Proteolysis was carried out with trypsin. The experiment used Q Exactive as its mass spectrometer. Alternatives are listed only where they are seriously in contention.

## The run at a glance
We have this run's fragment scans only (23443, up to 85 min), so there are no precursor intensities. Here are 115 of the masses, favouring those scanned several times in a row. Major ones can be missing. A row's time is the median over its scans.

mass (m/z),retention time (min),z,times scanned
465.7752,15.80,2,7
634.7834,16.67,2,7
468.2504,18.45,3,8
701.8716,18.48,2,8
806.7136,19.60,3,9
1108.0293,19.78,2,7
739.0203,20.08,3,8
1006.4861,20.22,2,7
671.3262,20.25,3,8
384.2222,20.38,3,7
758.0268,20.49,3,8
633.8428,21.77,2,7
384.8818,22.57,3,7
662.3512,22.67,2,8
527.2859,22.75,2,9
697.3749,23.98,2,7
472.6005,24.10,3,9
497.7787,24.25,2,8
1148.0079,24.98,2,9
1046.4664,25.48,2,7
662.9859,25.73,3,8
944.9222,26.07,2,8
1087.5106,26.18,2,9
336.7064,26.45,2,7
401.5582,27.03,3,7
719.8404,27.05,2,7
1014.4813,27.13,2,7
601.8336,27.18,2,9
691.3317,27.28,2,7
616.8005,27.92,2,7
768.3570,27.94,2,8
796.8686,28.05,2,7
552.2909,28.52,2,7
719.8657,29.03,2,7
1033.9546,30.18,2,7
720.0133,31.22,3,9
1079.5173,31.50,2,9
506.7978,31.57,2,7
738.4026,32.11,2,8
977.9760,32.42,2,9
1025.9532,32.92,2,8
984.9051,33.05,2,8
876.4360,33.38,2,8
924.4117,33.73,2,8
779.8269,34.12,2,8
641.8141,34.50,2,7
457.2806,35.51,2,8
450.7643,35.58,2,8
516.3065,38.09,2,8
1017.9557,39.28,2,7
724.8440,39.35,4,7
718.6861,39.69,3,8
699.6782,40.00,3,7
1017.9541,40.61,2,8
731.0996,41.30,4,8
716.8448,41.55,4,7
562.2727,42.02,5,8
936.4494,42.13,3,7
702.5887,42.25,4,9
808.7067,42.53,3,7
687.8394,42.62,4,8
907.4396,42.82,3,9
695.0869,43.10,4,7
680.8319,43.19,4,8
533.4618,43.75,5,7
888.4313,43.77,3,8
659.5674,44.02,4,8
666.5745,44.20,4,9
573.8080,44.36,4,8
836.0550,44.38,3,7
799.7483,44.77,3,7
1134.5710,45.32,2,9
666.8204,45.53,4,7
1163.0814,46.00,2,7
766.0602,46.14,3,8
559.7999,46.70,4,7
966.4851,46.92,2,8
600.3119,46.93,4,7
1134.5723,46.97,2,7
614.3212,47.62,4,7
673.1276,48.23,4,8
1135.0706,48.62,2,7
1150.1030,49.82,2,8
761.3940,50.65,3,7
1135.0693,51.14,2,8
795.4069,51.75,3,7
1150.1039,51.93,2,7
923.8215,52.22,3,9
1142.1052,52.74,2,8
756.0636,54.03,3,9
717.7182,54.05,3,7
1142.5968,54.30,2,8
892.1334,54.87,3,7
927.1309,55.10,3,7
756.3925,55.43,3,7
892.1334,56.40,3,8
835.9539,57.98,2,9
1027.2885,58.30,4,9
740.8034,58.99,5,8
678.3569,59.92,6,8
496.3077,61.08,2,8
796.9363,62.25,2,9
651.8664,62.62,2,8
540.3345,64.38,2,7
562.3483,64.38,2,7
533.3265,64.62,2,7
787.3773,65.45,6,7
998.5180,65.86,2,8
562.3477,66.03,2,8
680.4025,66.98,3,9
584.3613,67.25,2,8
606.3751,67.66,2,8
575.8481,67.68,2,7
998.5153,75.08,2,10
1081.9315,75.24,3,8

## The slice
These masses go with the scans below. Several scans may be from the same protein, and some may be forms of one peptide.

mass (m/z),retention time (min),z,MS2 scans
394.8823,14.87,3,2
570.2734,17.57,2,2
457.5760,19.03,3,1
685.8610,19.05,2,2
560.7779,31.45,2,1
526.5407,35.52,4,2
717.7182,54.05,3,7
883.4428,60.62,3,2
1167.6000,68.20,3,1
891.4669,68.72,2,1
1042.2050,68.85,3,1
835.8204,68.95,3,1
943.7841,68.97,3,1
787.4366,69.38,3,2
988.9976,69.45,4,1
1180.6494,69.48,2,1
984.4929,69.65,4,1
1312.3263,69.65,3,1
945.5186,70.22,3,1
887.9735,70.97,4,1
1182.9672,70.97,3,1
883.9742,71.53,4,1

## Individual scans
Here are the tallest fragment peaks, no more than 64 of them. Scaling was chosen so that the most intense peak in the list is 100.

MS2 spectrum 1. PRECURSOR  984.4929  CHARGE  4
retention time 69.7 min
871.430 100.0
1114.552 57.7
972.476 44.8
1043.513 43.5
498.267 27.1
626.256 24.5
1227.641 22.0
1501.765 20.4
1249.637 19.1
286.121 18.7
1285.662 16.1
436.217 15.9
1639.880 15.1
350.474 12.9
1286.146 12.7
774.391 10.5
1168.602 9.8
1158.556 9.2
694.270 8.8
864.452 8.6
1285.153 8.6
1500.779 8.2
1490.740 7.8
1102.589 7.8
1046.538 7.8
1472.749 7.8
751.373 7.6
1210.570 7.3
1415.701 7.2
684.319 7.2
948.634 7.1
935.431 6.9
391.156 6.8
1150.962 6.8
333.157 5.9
Possible identities:
1. ATMSSDTQLGLNFAYMLTNHVGIELLAATPFEHDVK [fairly high]
What each peak is: {"286.121": "b3-H2O", "333.157": "int(NFA)", "436.217": "y7²⁺", "498.267": "y4", "626.256": "int(PFEHD)", "694.270": "b7", "774.391": "y6", "871.430": "y7", "935.431": "b9", "972.476": "y8", "1043.513": "y9", "1102.589": "y20²⁺", "1114.552": "y10", "1227.641": "y11", "1249.637": "y22²⁺", "1285.153": "y23²⁺", "1285.662": "y23²⁺+i", "1415.701": "y25²⁺", "1500.779": "y27²⁺", "1639.880": "y15"}

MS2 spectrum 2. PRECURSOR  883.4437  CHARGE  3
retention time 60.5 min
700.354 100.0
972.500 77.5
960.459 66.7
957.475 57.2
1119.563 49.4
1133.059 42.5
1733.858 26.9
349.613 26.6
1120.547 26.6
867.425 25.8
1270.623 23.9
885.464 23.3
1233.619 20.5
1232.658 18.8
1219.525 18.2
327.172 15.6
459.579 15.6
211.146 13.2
Possible identities:
1. AAIESGTVWWDAELFSGKPNWQR [fairly high]
What each peak is: {"700.354": "y5", "867.425": "y14²⁺", "885.464": "y7", "960.459": "y15²⁺", "972.500": "y8", "1119.563": "y9", "1232.658": "y10", "1733.858": "y14"}

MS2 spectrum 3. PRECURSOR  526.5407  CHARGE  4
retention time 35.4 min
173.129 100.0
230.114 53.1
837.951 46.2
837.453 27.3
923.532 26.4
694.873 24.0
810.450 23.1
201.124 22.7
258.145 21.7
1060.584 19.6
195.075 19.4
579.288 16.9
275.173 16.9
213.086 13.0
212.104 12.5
Possible identities:
1. TQTVTAIEQAHLLVHADQK [fairly high]
What each peak is: {"173.129": "int(TV-CO)", "201.124": "int(TV)", "212.104": "b2-H2O", "213.086": "b2-NH3", "230.114": "b2", "258.145": "y2-NH3", "275.173": "y2", "694.873": "y12²⁺", "810.450": "y7", "837.453": "y15²⁺", "837.951": "y15²⁺+i", "923.532": "y8", "1060.584": "y9"}

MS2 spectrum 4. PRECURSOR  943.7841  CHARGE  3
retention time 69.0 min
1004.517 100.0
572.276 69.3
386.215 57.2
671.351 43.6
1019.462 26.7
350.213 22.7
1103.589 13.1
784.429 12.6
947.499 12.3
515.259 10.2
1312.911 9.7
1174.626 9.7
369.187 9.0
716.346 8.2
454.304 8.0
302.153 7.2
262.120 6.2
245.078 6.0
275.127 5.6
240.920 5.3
Possible identities:
1. MGIQASATC[+57.0215]VMNFDEAVGYLVGEPNR [fairly high]
What each peak is: {"245.078": "int(DE)", "262.120": "int(NF)", "302.153": "b3", "369.187": "y3-NH3", "386.215": "y3", "515.259": "y4", "572.276": "y5", "671.351": "y6", "784.429": "y7", "947.499": "y8", "1004.517": "y9", "1019.462": "b10", "1103.589": "y10", "1174.626": "y11"}

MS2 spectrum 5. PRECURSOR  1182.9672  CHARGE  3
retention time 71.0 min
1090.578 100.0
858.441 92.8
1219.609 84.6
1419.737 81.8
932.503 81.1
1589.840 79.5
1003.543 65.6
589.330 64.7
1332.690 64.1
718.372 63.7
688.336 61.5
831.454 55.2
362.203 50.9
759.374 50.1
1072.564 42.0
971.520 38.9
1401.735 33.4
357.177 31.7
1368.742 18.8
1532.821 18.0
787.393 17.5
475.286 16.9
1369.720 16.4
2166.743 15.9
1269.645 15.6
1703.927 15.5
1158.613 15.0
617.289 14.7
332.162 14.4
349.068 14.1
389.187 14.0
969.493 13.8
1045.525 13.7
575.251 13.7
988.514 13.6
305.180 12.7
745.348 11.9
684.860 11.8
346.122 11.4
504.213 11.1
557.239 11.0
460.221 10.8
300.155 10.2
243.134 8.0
Possible identities:
1. AM[+15.9949]LQDIAVLTGGTVISEEIGLSLESATLENLGSAK [high]
What each peak is: {"243.134": "int(EI)", "300.155": "int(DIA)", "305.180": "y3", "332.162": "b3", "346.122": "int(SEE)", "357.177": "int(LQD)", "362.203": "y4", "389.187": "int(M[+15.9949]LQ)", "460.221": "b4", "475.286": "y5", "504.213": "int(M[+15.9949]LQD)", "557.239": "b5-H2O", "575.251": "b5", "589.330": "y6", "688.336": "b6", "718.372": "y7", "759.374": "b7", "831.454": "y8", "858.441": "b8", "932.503": "y9", "971.520": "b9", "1003.543": "y10", "1072.564": "b10", "1090.578": "y11", "1219.609": "y12", "1269.645": "b13-H2O", "1332.690": "y13", "1368.742": "b14-H2O", "1369.720": "b14-NH3", "1401.735": "y14-H2O", "1419.737": "y14", "1532.821": "y15", "1589.840": "y16"}

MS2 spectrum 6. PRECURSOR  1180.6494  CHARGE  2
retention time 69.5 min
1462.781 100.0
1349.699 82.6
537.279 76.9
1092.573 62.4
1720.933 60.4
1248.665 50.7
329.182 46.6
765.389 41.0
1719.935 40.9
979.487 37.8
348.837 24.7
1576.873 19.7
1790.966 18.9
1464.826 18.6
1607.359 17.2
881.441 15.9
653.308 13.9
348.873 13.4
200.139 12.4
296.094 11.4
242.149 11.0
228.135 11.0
Possible identities:
1. TLNLQAGSIITGVIVDIDYQAR [fairly high]
What each peak is: {"200.139": "int(LN-CO)", "228.135": "int(LN)", "242.149": "int(LQ)", "329.182": "b3", "537.279": "y4", "765.389": "y6", "979.487": "y8", "1092.573": "y9", "1248.665": "y11", "1349.699": "y12", "1462.781": "y13", "1719.935": "y16", "1720.933": "y16+i", "1790.966": "y17"}

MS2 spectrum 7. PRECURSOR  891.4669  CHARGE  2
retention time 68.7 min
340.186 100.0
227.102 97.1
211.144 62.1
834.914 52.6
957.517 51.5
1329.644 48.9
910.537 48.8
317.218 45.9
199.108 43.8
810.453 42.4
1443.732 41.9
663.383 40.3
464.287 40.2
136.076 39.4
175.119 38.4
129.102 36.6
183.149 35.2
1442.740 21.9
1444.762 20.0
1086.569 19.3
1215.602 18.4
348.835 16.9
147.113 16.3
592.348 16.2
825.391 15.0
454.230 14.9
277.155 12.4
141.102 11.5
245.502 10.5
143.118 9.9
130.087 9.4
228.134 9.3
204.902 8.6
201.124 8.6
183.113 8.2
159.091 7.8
Possible identities:
1. LPELNEEFFAQFGIK [high]
What each peak is: {"129.102": "y1-H2O", "130.087": "y1-NH3", "147.113": "y1", "183.149": "a2", "199.108": "int(PE-CO)", "211.144": "b2", "227.102": "int(PE)", "228.134": "int(LN)", "317.218": "y3", "340.186": "b3", "454.230": "int(PELN)", "464.287": "y4", "592.348": "y5", "663.383": "y6", "810.453": "y7", "825.391": "b7", "834.914": "y14²⁺", "957.517": "y8", "1086.569": "y9", "1215.602": "y10", "1329.644": "y11", "1442.740": "y12"}

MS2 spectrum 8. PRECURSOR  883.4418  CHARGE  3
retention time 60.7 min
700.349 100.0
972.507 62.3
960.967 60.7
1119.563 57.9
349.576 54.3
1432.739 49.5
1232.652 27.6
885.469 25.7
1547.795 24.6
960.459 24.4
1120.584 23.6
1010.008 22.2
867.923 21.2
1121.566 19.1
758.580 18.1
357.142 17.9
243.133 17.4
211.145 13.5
Same precursor as scan 2 and at about the same time. Shared peaks include that scan's y5, y7, y8, y9, y10 and y15²⁺.
Possible identities:
1. AAIESGTVWWDAELFSGKPNWQR [fairly high]
What each peak is: {"243.133": "int(IE)", "700.349": "y5", "885.469": "y7", "960.459": "y15²⁺", "972.507": "y8", "1010.008": "y16²⁺", "1119.563": "y9", "1232.652": "y10", "1432.739": "y12"}

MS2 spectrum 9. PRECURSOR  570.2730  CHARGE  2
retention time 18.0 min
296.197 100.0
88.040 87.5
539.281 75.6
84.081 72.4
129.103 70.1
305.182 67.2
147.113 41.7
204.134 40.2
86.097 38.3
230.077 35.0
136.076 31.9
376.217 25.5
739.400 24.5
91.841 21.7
Possible identities:
1. DNNGSIYATGK [high]
What each peak is: {"84.081": "imm. K-NH3", "86.097": "imm. L/I", "88.040": "a1", "129.103": "y1-H2O", "136.076": "imm. Y", "147.113": "y1", "204.134": "y2", "230.077": "b2", "305.182": "y3", "376.217": "y4", "539.281": "y5", "739.400": "y7"}

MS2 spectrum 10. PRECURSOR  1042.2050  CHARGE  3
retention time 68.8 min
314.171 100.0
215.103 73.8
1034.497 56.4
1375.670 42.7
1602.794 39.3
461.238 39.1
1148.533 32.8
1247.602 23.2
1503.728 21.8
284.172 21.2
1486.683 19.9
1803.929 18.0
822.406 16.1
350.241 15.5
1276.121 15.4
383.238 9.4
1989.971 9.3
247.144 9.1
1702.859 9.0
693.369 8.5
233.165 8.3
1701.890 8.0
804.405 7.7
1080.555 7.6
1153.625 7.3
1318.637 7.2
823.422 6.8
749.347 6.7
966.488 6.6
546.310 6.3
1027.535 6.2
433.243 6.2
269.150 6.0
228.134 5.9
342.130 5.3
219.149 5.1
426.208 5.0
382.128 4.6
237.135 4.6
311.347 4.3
Possible identities:
1. DVVFITGAYGLGETVVQGAVNPDEFYVHK [high]
What each peak is: {"215.103": "b2", "219.149": "int(VF-CO)", "228.134": "int(VQ)", "237.135": "int(VH)", "247.144": "int(VF)", "284.172": "y2", "314.171": "b3", "342.130": "int(PDE)", "383.238": "y3", "433.243": "a4", "461.238": "b4", "546.310": "y4", "693.369": "y5", "804.405": "y6-H2O", "822.406": "y6", "966.488": "b9", "1034.497": "y8", "1148.533": "y9", "1247.602": "y10", "1276.121": "y24²⁺", "1318.637": "y11", "1375.670": "y12", "1486.683": "y13-NH3", "1503.728": "y13", "1602.794": "y14", "1701.890": "y15"}

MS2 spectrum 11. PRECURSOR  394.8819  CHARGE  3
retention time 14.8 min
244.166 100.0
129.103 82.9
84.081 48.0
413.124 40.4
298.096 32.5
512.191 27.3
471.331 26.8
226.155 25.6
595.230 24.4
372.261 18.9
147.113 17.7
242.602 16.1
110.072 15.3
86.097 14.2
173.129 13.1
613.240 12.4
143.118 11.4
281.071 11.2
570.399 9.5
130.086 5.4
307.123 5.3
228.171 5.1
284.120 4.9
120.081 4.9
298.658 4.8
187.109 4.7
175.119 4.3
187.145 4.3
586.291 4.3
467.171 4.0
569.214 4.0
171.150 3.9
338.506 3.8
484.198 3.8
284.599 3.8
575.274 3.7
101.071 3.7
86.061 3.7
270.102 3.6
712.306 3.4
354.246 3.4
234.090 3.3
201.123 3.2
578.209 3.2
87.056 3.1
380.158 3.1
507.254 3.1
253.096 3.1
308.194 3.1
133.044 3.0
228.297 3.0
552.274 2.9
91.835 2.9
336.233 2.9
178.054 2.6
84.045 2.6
Possible identities:
1. C[+57.0215]HN[+0.9840]VTVVKPK [high]
What each peak is: {"84.081": "imm. K-NH3", "110.072": "imm. H", "129.103": "y1-H2O", "130.086": "y1-NH3", "133.044": "a1", "147.113": "y1", "173.129": "int(VT-CO)", "201.123": "int(VT)", "226.155": "y2-H2O", "228.171": "int(VK)", "244.166": "y2", "270.102": "a2", "298.096": "b2", "307.123": "b5²⁺", "372.261": "y3", "413.124": "b3", "471.331": "y4", "484.198": "a4", "512.191": "b4", "570.399": "y5", "595.230": "b5-H2O", "613.240": "b5", "712.306": "b6"}

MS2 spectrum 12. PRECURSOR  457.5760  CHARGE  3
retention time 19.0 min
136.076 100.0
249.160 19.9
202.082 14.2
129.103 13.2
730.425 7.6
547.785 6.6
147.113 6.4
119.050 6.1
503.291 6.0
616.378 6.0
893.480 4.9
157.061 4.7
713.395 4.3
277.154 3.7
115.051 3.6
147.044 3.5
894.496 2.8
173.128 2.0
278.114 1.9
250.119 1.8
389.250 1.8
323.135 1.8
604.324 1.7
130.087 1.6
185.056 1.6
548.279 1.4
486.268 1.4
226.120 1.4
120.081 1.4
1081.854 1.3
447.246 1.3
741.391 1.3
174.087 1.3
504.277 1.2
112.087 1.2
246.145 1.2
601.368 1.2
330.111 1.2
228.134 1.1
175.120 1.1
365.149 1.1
Possible identities:
1. YLSNYNLNNKK [high]
What each peak is: {"129.103": "y1-H2O", "130.087": "y1-NH3", "136.076": "imm. Y", "147.113": "y1", "174.087": "int(SN-CO)", "202.082": "int(SN)", "228.134": "int(NL)", "249.160": "a2", "250.119": "int(NY-CO)", "277.154": "b2", "278.114": "int(NY)", "389.250": "y3", "447.246": "y7²⁺", "486.268": "y4-NH3", "503.291": "y4", "547.785": "y9²⁺", "604.324": "y10²⁺", "616.378": "y5", "713.395": "y6-NH3", "730.425": "y6", "893.480": "y7"}

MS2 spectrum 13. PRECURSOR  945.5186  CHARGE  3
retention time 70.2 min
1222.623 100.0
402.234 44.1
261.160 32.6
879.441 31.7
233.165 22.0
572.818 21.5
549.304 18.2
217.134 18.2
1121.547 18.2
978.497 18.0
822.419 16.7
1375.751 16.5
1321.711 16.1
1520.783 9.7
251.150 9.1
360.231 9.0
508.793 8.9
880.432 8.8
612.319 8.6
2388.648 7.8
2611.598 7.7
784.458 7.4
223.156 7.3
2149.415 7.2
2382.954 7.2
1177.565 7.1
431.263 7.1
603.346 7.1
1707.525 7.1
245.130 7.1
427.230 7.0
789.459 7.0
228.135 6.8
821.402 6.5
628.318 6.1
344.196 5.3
Possible identities:
1. FLVAATSVVGAAGAVGAAVPFVGSWFPSAK [fairly high]
What each peak is: {"217.134": "int(PF-CO)", "228.135": "int(VGA)", "233.165": "a2", "245.130": "int(PF)", "261.160": "b2", "344.196": "int(VPF)", "360.231": "b3", "402.234": "y4", "431.263": "b4", "549.304": "y5", "603.346": "b6", "789.459": "b8", "822.419": "y7", "879.441": "y8", "978.497": "y9", "1222.623": "y11", "1321.711": "y12", "1520.783": "y15"}

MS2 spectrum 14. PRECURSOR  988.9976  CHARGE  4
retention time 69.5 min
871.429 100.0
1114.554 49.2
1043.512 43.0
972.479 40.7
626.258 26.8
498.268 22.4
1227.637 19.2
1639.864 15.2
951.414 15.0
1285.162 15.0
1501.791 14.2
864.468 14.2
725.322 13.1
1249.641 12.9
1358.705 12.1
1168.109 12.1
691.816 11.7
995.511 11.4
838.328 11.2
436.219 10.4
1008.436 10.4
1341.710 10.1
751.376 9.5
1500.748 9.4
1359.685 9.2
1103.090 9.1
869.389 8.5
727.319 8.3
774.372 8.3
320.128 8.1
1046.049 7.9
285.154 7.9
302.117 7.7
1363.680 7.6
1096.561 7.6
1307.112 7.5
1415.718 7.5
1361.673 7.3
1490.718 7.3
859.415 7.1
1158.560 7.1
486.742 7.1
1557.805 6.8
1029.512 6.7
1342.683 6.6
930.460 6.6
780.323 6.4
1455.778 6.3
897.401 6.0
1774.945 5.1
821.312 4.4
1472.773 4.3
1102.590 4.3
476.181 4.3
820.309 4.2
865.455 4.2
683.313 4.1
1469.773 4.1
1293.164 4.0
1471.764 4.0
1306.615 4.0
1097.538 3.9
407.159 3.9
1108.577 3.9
Possible identities:
1. ATM[+15.9949]SSDTQLGLNFAYMLTNHVGIELLAATPFEHDVK via the M+2 peak [fairly high]
What each peak is: {"285.154": "int(GLN)", "302.117": "b3-H2O", "320.128": "b3", "407.159": "b4", "436.219": "y7²⁺", "476.181": "b5-H2O", "486.742": "y8²⁺", "498.268": "y4", "626.258": "int(PFEHD)", "725.322": "int(PFEHDV)", "774.372": "y6", "820.309": "b8-H2O", "821.312": "b8-H2O+i", "838.328": "b8", "871.429": "y7", "951.414": "b9", "972.479": "y8", "995.511": "y18²⁺", "1008.436": "b10", "1043.512": "y9", "1046.049": "y19²⁺", "1097.538": "y10-NH3", "1102.590": "y20²⁺", "1103.090": "y20²⁺+i", "1114.554": "y10", "1168.109": "y21²⁺", "1227.637": "y11", "1249.641": "y22²⁺", "1285.162": "y23²⁺", "1358.705": "y24²⁺", "1415.718": "y25²⁺", "1469.773": "y13", "1639.864": "y15"}

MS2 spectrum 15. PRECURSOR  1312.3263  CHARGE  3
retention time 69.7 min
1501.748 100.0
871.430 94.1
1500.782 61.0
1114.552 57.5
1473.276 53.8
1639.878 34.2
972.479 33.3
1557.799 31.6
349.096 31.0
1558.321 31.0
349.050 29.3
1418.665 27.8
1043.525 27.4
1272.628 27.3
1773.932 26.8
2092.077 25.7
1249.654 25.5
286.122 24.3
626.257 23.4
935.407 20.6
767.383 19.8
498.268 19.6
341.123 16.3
The same neutral mass as scan 1, in a different charge state and at about the same time. Recurring here: that scan's y4, y7, y8, y9, y10, y15, y22²⁺ and y27²⁺.
Possible identities:
1. ATMSSDTQLGLNFAYMLTNHVGIELLAATPFEHDVK [low]
What each peak is: {"286.122": "b3-H2O", "498.268": "y4", "626.257": "int(PFEHD)", "871.430": "y7", "935.407": "b9", "972.479": "y8", "1043.525": "y9", "1114.552": "y10", "1249.654": "y22²⁺", "1500.782": "y27²⁺", "1639.878": "y15"}

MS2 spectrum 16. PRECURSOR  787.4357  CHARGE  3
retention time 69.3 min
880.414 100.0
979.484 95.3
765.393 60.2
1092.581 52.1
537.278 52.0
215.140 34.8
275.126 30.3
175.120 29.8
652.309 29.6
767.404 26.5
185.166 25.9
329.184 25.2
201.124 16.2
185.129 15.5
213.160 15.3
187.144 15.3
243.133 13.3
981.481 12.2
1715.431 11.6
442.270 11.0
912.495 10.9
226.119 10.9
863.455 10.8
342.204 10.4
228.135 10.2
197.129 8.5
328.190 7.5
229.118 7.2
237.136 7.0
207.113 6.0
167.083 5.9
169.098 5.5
Same neutral mass as scan 6, at another charge and at about the same time. Recurring here: that scan's b3, y4, y6, y8 and y9.
Possible identities:
1. TLNLQAGSIITGVIVDIDYQAR [fairly high]
What each peak is: {"175.120": "y1", "185.166": "int(VI-CO)", "187.144": "a2", "197.129": "b2-H2O", "201.124": "int(SI)", "213.160": "int(VI)", "215.140": "b2", "228.135": "int(LN)", "229.118": "int(DI)", "328.190": "int(IVD)", "329.184": "b3", "442.270": "b4", "537.278": "y4", "652.309": "y5", "765.393": "y6", "767.404": "b8-H2O", "880.414": "y7", "979.484": "y8", "1092.581": "y9"}

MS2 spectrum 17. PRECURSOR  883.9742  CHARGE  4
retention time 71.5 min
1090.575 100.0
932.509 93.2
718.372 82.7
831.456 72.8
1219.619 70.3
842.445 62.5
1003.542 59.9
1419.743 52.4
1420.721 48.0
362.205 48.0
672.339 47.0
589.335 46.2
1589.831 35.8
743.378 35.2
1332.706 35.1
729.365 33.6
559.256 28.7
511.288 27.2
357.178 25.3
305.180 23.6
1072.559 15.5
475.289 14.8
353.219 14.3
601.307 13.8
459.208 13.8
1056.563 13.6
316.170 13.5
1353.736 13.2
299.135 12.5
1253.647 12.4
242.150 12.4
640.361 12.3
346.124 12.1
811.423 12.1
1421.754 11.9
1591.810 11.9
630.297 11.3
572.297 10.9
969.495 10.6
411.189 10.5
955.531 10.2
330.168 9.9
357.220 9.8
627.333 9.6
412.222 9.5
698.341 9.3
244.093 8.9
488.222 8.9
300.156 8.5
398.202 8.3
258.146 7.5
Possible identities:
1. AMLQDIAVLTGGTVISEEIGLSLESATLENLGSAK via the M+2 peak [high]
What each peak is: {"242.150": "int(LQ)", "244.093": "int(QD)", "258.146": "int(GTV)", "300.156": "int(DIA)", "305.180": "y3", "316.170": "b3", "330.168": "int(ISE)", "346.124": "int(SEE)", "357.178": "int(LQD)", "362.205": "y4", "459.208": "int(ISEE)", "475.289": "y5", "488.222": "int(MLQD)", "559.256": "b5", "589.335": "y6", "601.307": "y12-H2O²⁺", "672.339": "b6", "718.372": "y7", "743.378": "b7", "831.456": "y8", "842.445": "b8", "932.509": "y9", "955.531": "b9", "1003.542": "y10", "1072.559": "y11-H2O", "1090.575": "y11", "1219.619": "y12", "1253.647": "b13-H2O", "1332.706": "y13", "1419.743": "y14", "1421.754": "y29-NH3²⁺", "1589.831": "y16"}

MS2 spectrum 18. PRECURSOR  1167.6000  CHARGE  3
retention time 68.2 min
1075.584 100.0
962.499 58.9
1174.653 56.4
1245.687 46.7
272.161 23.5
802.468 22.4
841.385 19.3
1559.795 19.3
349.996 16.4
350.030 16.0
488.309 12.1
Possible identities:
1. TGIIETTFKDETETDLFGEQAVLC[+57.0215]GGTVELVK [fairly high]
What each peak is: {"272.161": "b3", "488.309": "y4", "802.468": "y8", "962.499": "y9", "1075.584": "y10", "1174.653": "y11", "1245.687": "y12"}

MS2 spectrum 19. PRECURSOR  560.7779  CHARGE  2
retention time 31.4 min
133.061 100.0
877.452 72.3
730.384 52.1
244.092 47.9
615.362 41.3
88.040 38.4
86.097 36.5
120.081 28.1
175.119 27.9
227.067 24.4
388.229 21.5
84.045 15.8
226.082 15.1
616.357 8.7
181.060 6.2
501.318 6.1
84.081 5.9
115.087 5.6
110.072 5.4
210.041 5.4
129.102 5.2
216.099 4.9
Possible identities:
1. DQFDNINVR [high]
What each peak is: {"84.045": "imm. Q-NH3", "86.097": "imm. L/I", "88.040": "a1", "120.081": "imm. F", "175.119": "y1", "216.099": "a2", "226.082": "b2-H2O", "227.067": "b2-NH3", "244.092": "b2", "388.229": "y3", "501.318": "y4", "615.362": "y5", "730.384": "y6", "877.452": "y7"}

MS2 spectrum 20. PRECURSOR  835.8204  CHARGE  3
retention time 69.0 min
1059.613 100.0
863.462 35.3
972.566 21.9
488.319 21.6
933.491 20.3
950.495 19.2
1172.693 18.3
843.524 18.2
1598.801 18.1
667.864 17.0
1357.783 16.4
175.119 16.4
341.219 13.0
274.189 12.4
Possible identities:
1. VSGGLHGVGVSVVNALSEELILTVR [fairly high]
What each peak is: {"175.119": "y1", "274.189": "y2", "488.319": "y4", "843.524": "y7", "863.462": "b10", "950.495": "b11", "972.566": "y8", "1059.613": "y9", "1172.693": "y10", "1357.783": "y12"}

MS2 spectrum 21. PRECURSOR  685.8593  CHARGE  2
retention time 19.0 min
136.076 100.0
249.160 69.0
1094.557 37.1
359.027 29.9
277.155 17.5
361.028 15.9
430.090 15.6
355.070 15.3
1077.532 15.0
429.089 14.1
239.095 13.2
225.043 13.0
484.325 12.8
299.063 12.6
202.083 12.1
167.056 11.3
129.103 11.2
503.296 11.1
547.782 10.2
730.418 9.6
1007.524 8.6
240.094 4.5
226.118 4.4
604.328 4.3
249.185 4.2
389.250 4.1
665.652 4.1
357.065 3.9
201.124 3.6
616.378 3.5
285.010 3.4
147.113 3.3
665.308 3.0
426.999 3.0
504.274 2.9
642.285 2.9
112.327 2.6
The same neutral mass as scan 12, in a different charge state and at about the same time. Recurring here: scan 12's b2, y1, y3, y4, y5, y6, y9²⁺ and y10²⁺.
Possible identities:
1. YLSNYNLNNKK [high]
What each peak is: {"129.103": "y1-H2O", "136.076": "imm. Y", "147.113": "y1", "201.124": "int(LS)", "202.083": "int(SN)", "249.160": "a2", "277.155": "b2", "389.250": "y3", "503.296": "y4", "504.274": "y8²⁺", "547.782": "y9²⁺", "604.328": "y10²⁺", "616.378": "y5", "730.418": "y6", "1007.524": "y8", "1077.532": "y9-NH3", "1094.557": "y9"}

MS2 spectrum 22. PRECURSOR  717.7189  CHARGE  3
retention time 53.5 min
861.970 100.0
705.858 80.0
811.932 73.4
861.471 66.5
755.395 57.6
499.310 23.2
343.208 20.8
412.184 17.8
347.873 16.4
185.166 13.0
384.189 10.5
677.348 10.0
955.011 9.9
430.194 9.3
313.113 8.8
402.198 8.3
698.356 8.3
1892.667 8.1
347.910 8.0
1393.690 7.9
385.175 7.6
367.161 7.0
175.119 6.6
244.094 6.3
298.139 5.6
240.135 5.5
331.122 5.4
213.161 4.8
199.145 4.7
Possible identities:
1. AGDSVVLVGFGTFSVTDRPAR [high]
What each peak is: {"175.119": "y1", "185.166": "int(VL-CO)", "199.145": "int(VV)", "213.161": "int(VL)", "244.094": "b3", "313.113": "b4-H2O", "331.122": "b4", "343.208": "y3", "402.198": "a5", "412.184": "b5-H2O", "430.194": "b5", "499.310": "y4", "677.348": "y12²⁺", "698.356": "y6-NH3", "705.858": "y13²⁺", "755.395": "y14²⁺", "811.932": "y15²⁺", "861.471": "y16²⁺", "861.970": "y16²⁺+i", "1393.690": "y13-NH3"}

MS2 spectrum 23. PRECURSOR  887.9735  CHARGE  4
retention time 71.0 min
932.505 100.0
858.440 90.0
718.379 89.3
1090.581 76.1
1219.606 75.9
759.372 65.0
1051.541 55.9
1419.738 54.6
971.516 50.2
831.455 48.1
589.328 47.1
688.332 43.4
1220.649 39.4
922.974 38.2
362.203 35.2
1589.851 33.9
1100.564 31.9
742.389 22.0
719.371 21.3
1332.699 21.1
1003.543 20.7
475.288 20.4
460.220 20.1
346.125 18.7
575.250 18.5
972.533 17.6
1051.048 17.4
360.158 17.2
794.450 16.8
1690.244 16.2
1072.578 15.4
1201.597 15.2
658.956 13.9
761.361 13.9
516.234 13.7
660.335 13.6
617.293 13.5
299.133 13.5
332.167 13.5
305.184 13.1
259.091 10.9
Possible identities:
1. AM[+15.9949]LQDIAVLTGGTVISEEIGLSLESATLENLGSAK via the M+2 peak [high]
What each peak is: {"259.091": "int(EE)", "305.184": "y3", "332.167": "b3", "346.125": "int(SEE)", "362.203": "y4", "460.220": "b4", "475.288": "y5", "575.250": "b5", "589.328": "y6", "660.335": "a6", "688.332": "b6", "718.379": "y7", "759.372": "b7", "831.455": "y8", "858.440": "b8", "932.505": "y9", "971.516": "b9", "1003.543": "y10", "1072.578": "b10", "1090.581": "y11", "1201.597": "y12-H2O", "1219.606": "y12", "1332.699": "y13", "1419.738": "y14", "1589.851": "y16"}

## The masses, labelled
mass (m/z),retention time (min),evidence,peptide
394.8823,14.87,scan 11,C[+57.0215]HN[+0.9840]VTVVKPK
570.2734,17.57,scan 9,DNNGSIYATGK
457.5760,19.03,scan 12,YLSNYNLNNKK
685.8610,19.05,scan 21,YLSNYNLNNKK
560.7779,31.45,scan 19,DQFDNINVR
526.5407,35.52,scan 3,TQTVTAIEQAHLLVHADQK
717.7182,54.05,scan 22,AGDSVVLVGFGTFSVTDRPAR
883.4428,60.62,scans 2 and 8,AAIESGTVWWDAELFSGKPNWQR
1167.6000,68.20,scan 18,TGIIETTFKDETETDLFGEQAVLC[+57.0215]GGTVELVK
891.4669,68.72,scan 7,LPELNEEFFAQFGIK
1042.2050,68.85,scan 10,DVVFITGAYGLGETVVQGAVNPDEFYVHK
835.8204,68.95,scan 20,VSGGLHGVGVSVVNALSEELILTVR
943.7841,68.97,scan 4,MGIQASATC[+57.0215]VMNFDEAVGYLVGEPNR
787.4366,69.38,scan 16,TLNLQAGSIITGVIVDIDYQAR
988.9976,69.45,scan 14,ATM[+15.9949]SSDTQLGLNFAYMLTNHVGIELLAATPFEHDVK via the M+2 peak
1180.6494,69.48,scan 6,TLNLQAGSIITGVIVDIDYQAR
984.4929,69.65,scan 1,ATMSSDTQLGLNFAYMLTNHVGIELLAATPFEHDVK
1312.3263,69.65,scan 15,ATMSSDTQLGLNFAYMLTNHVGIELLAATPFEHDVK (uncertain)
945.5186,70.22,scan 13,FLVAATSVVGAAGAVGAAVPFVGSWFPSAK
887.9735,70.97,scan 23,AM[+15.9949]LQDIAVLTGGTVISEEIGLSLESATLENLGSAK via the M+2 peak
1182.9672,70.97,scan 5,AM[+15.9949]LQDIAVLTGGTVISEEIGLSLESATLENLGSAK
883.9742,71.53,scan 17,AMLQDIAVLTGGTVISEEIGLSLESATLENLGSAK via the M+2 peak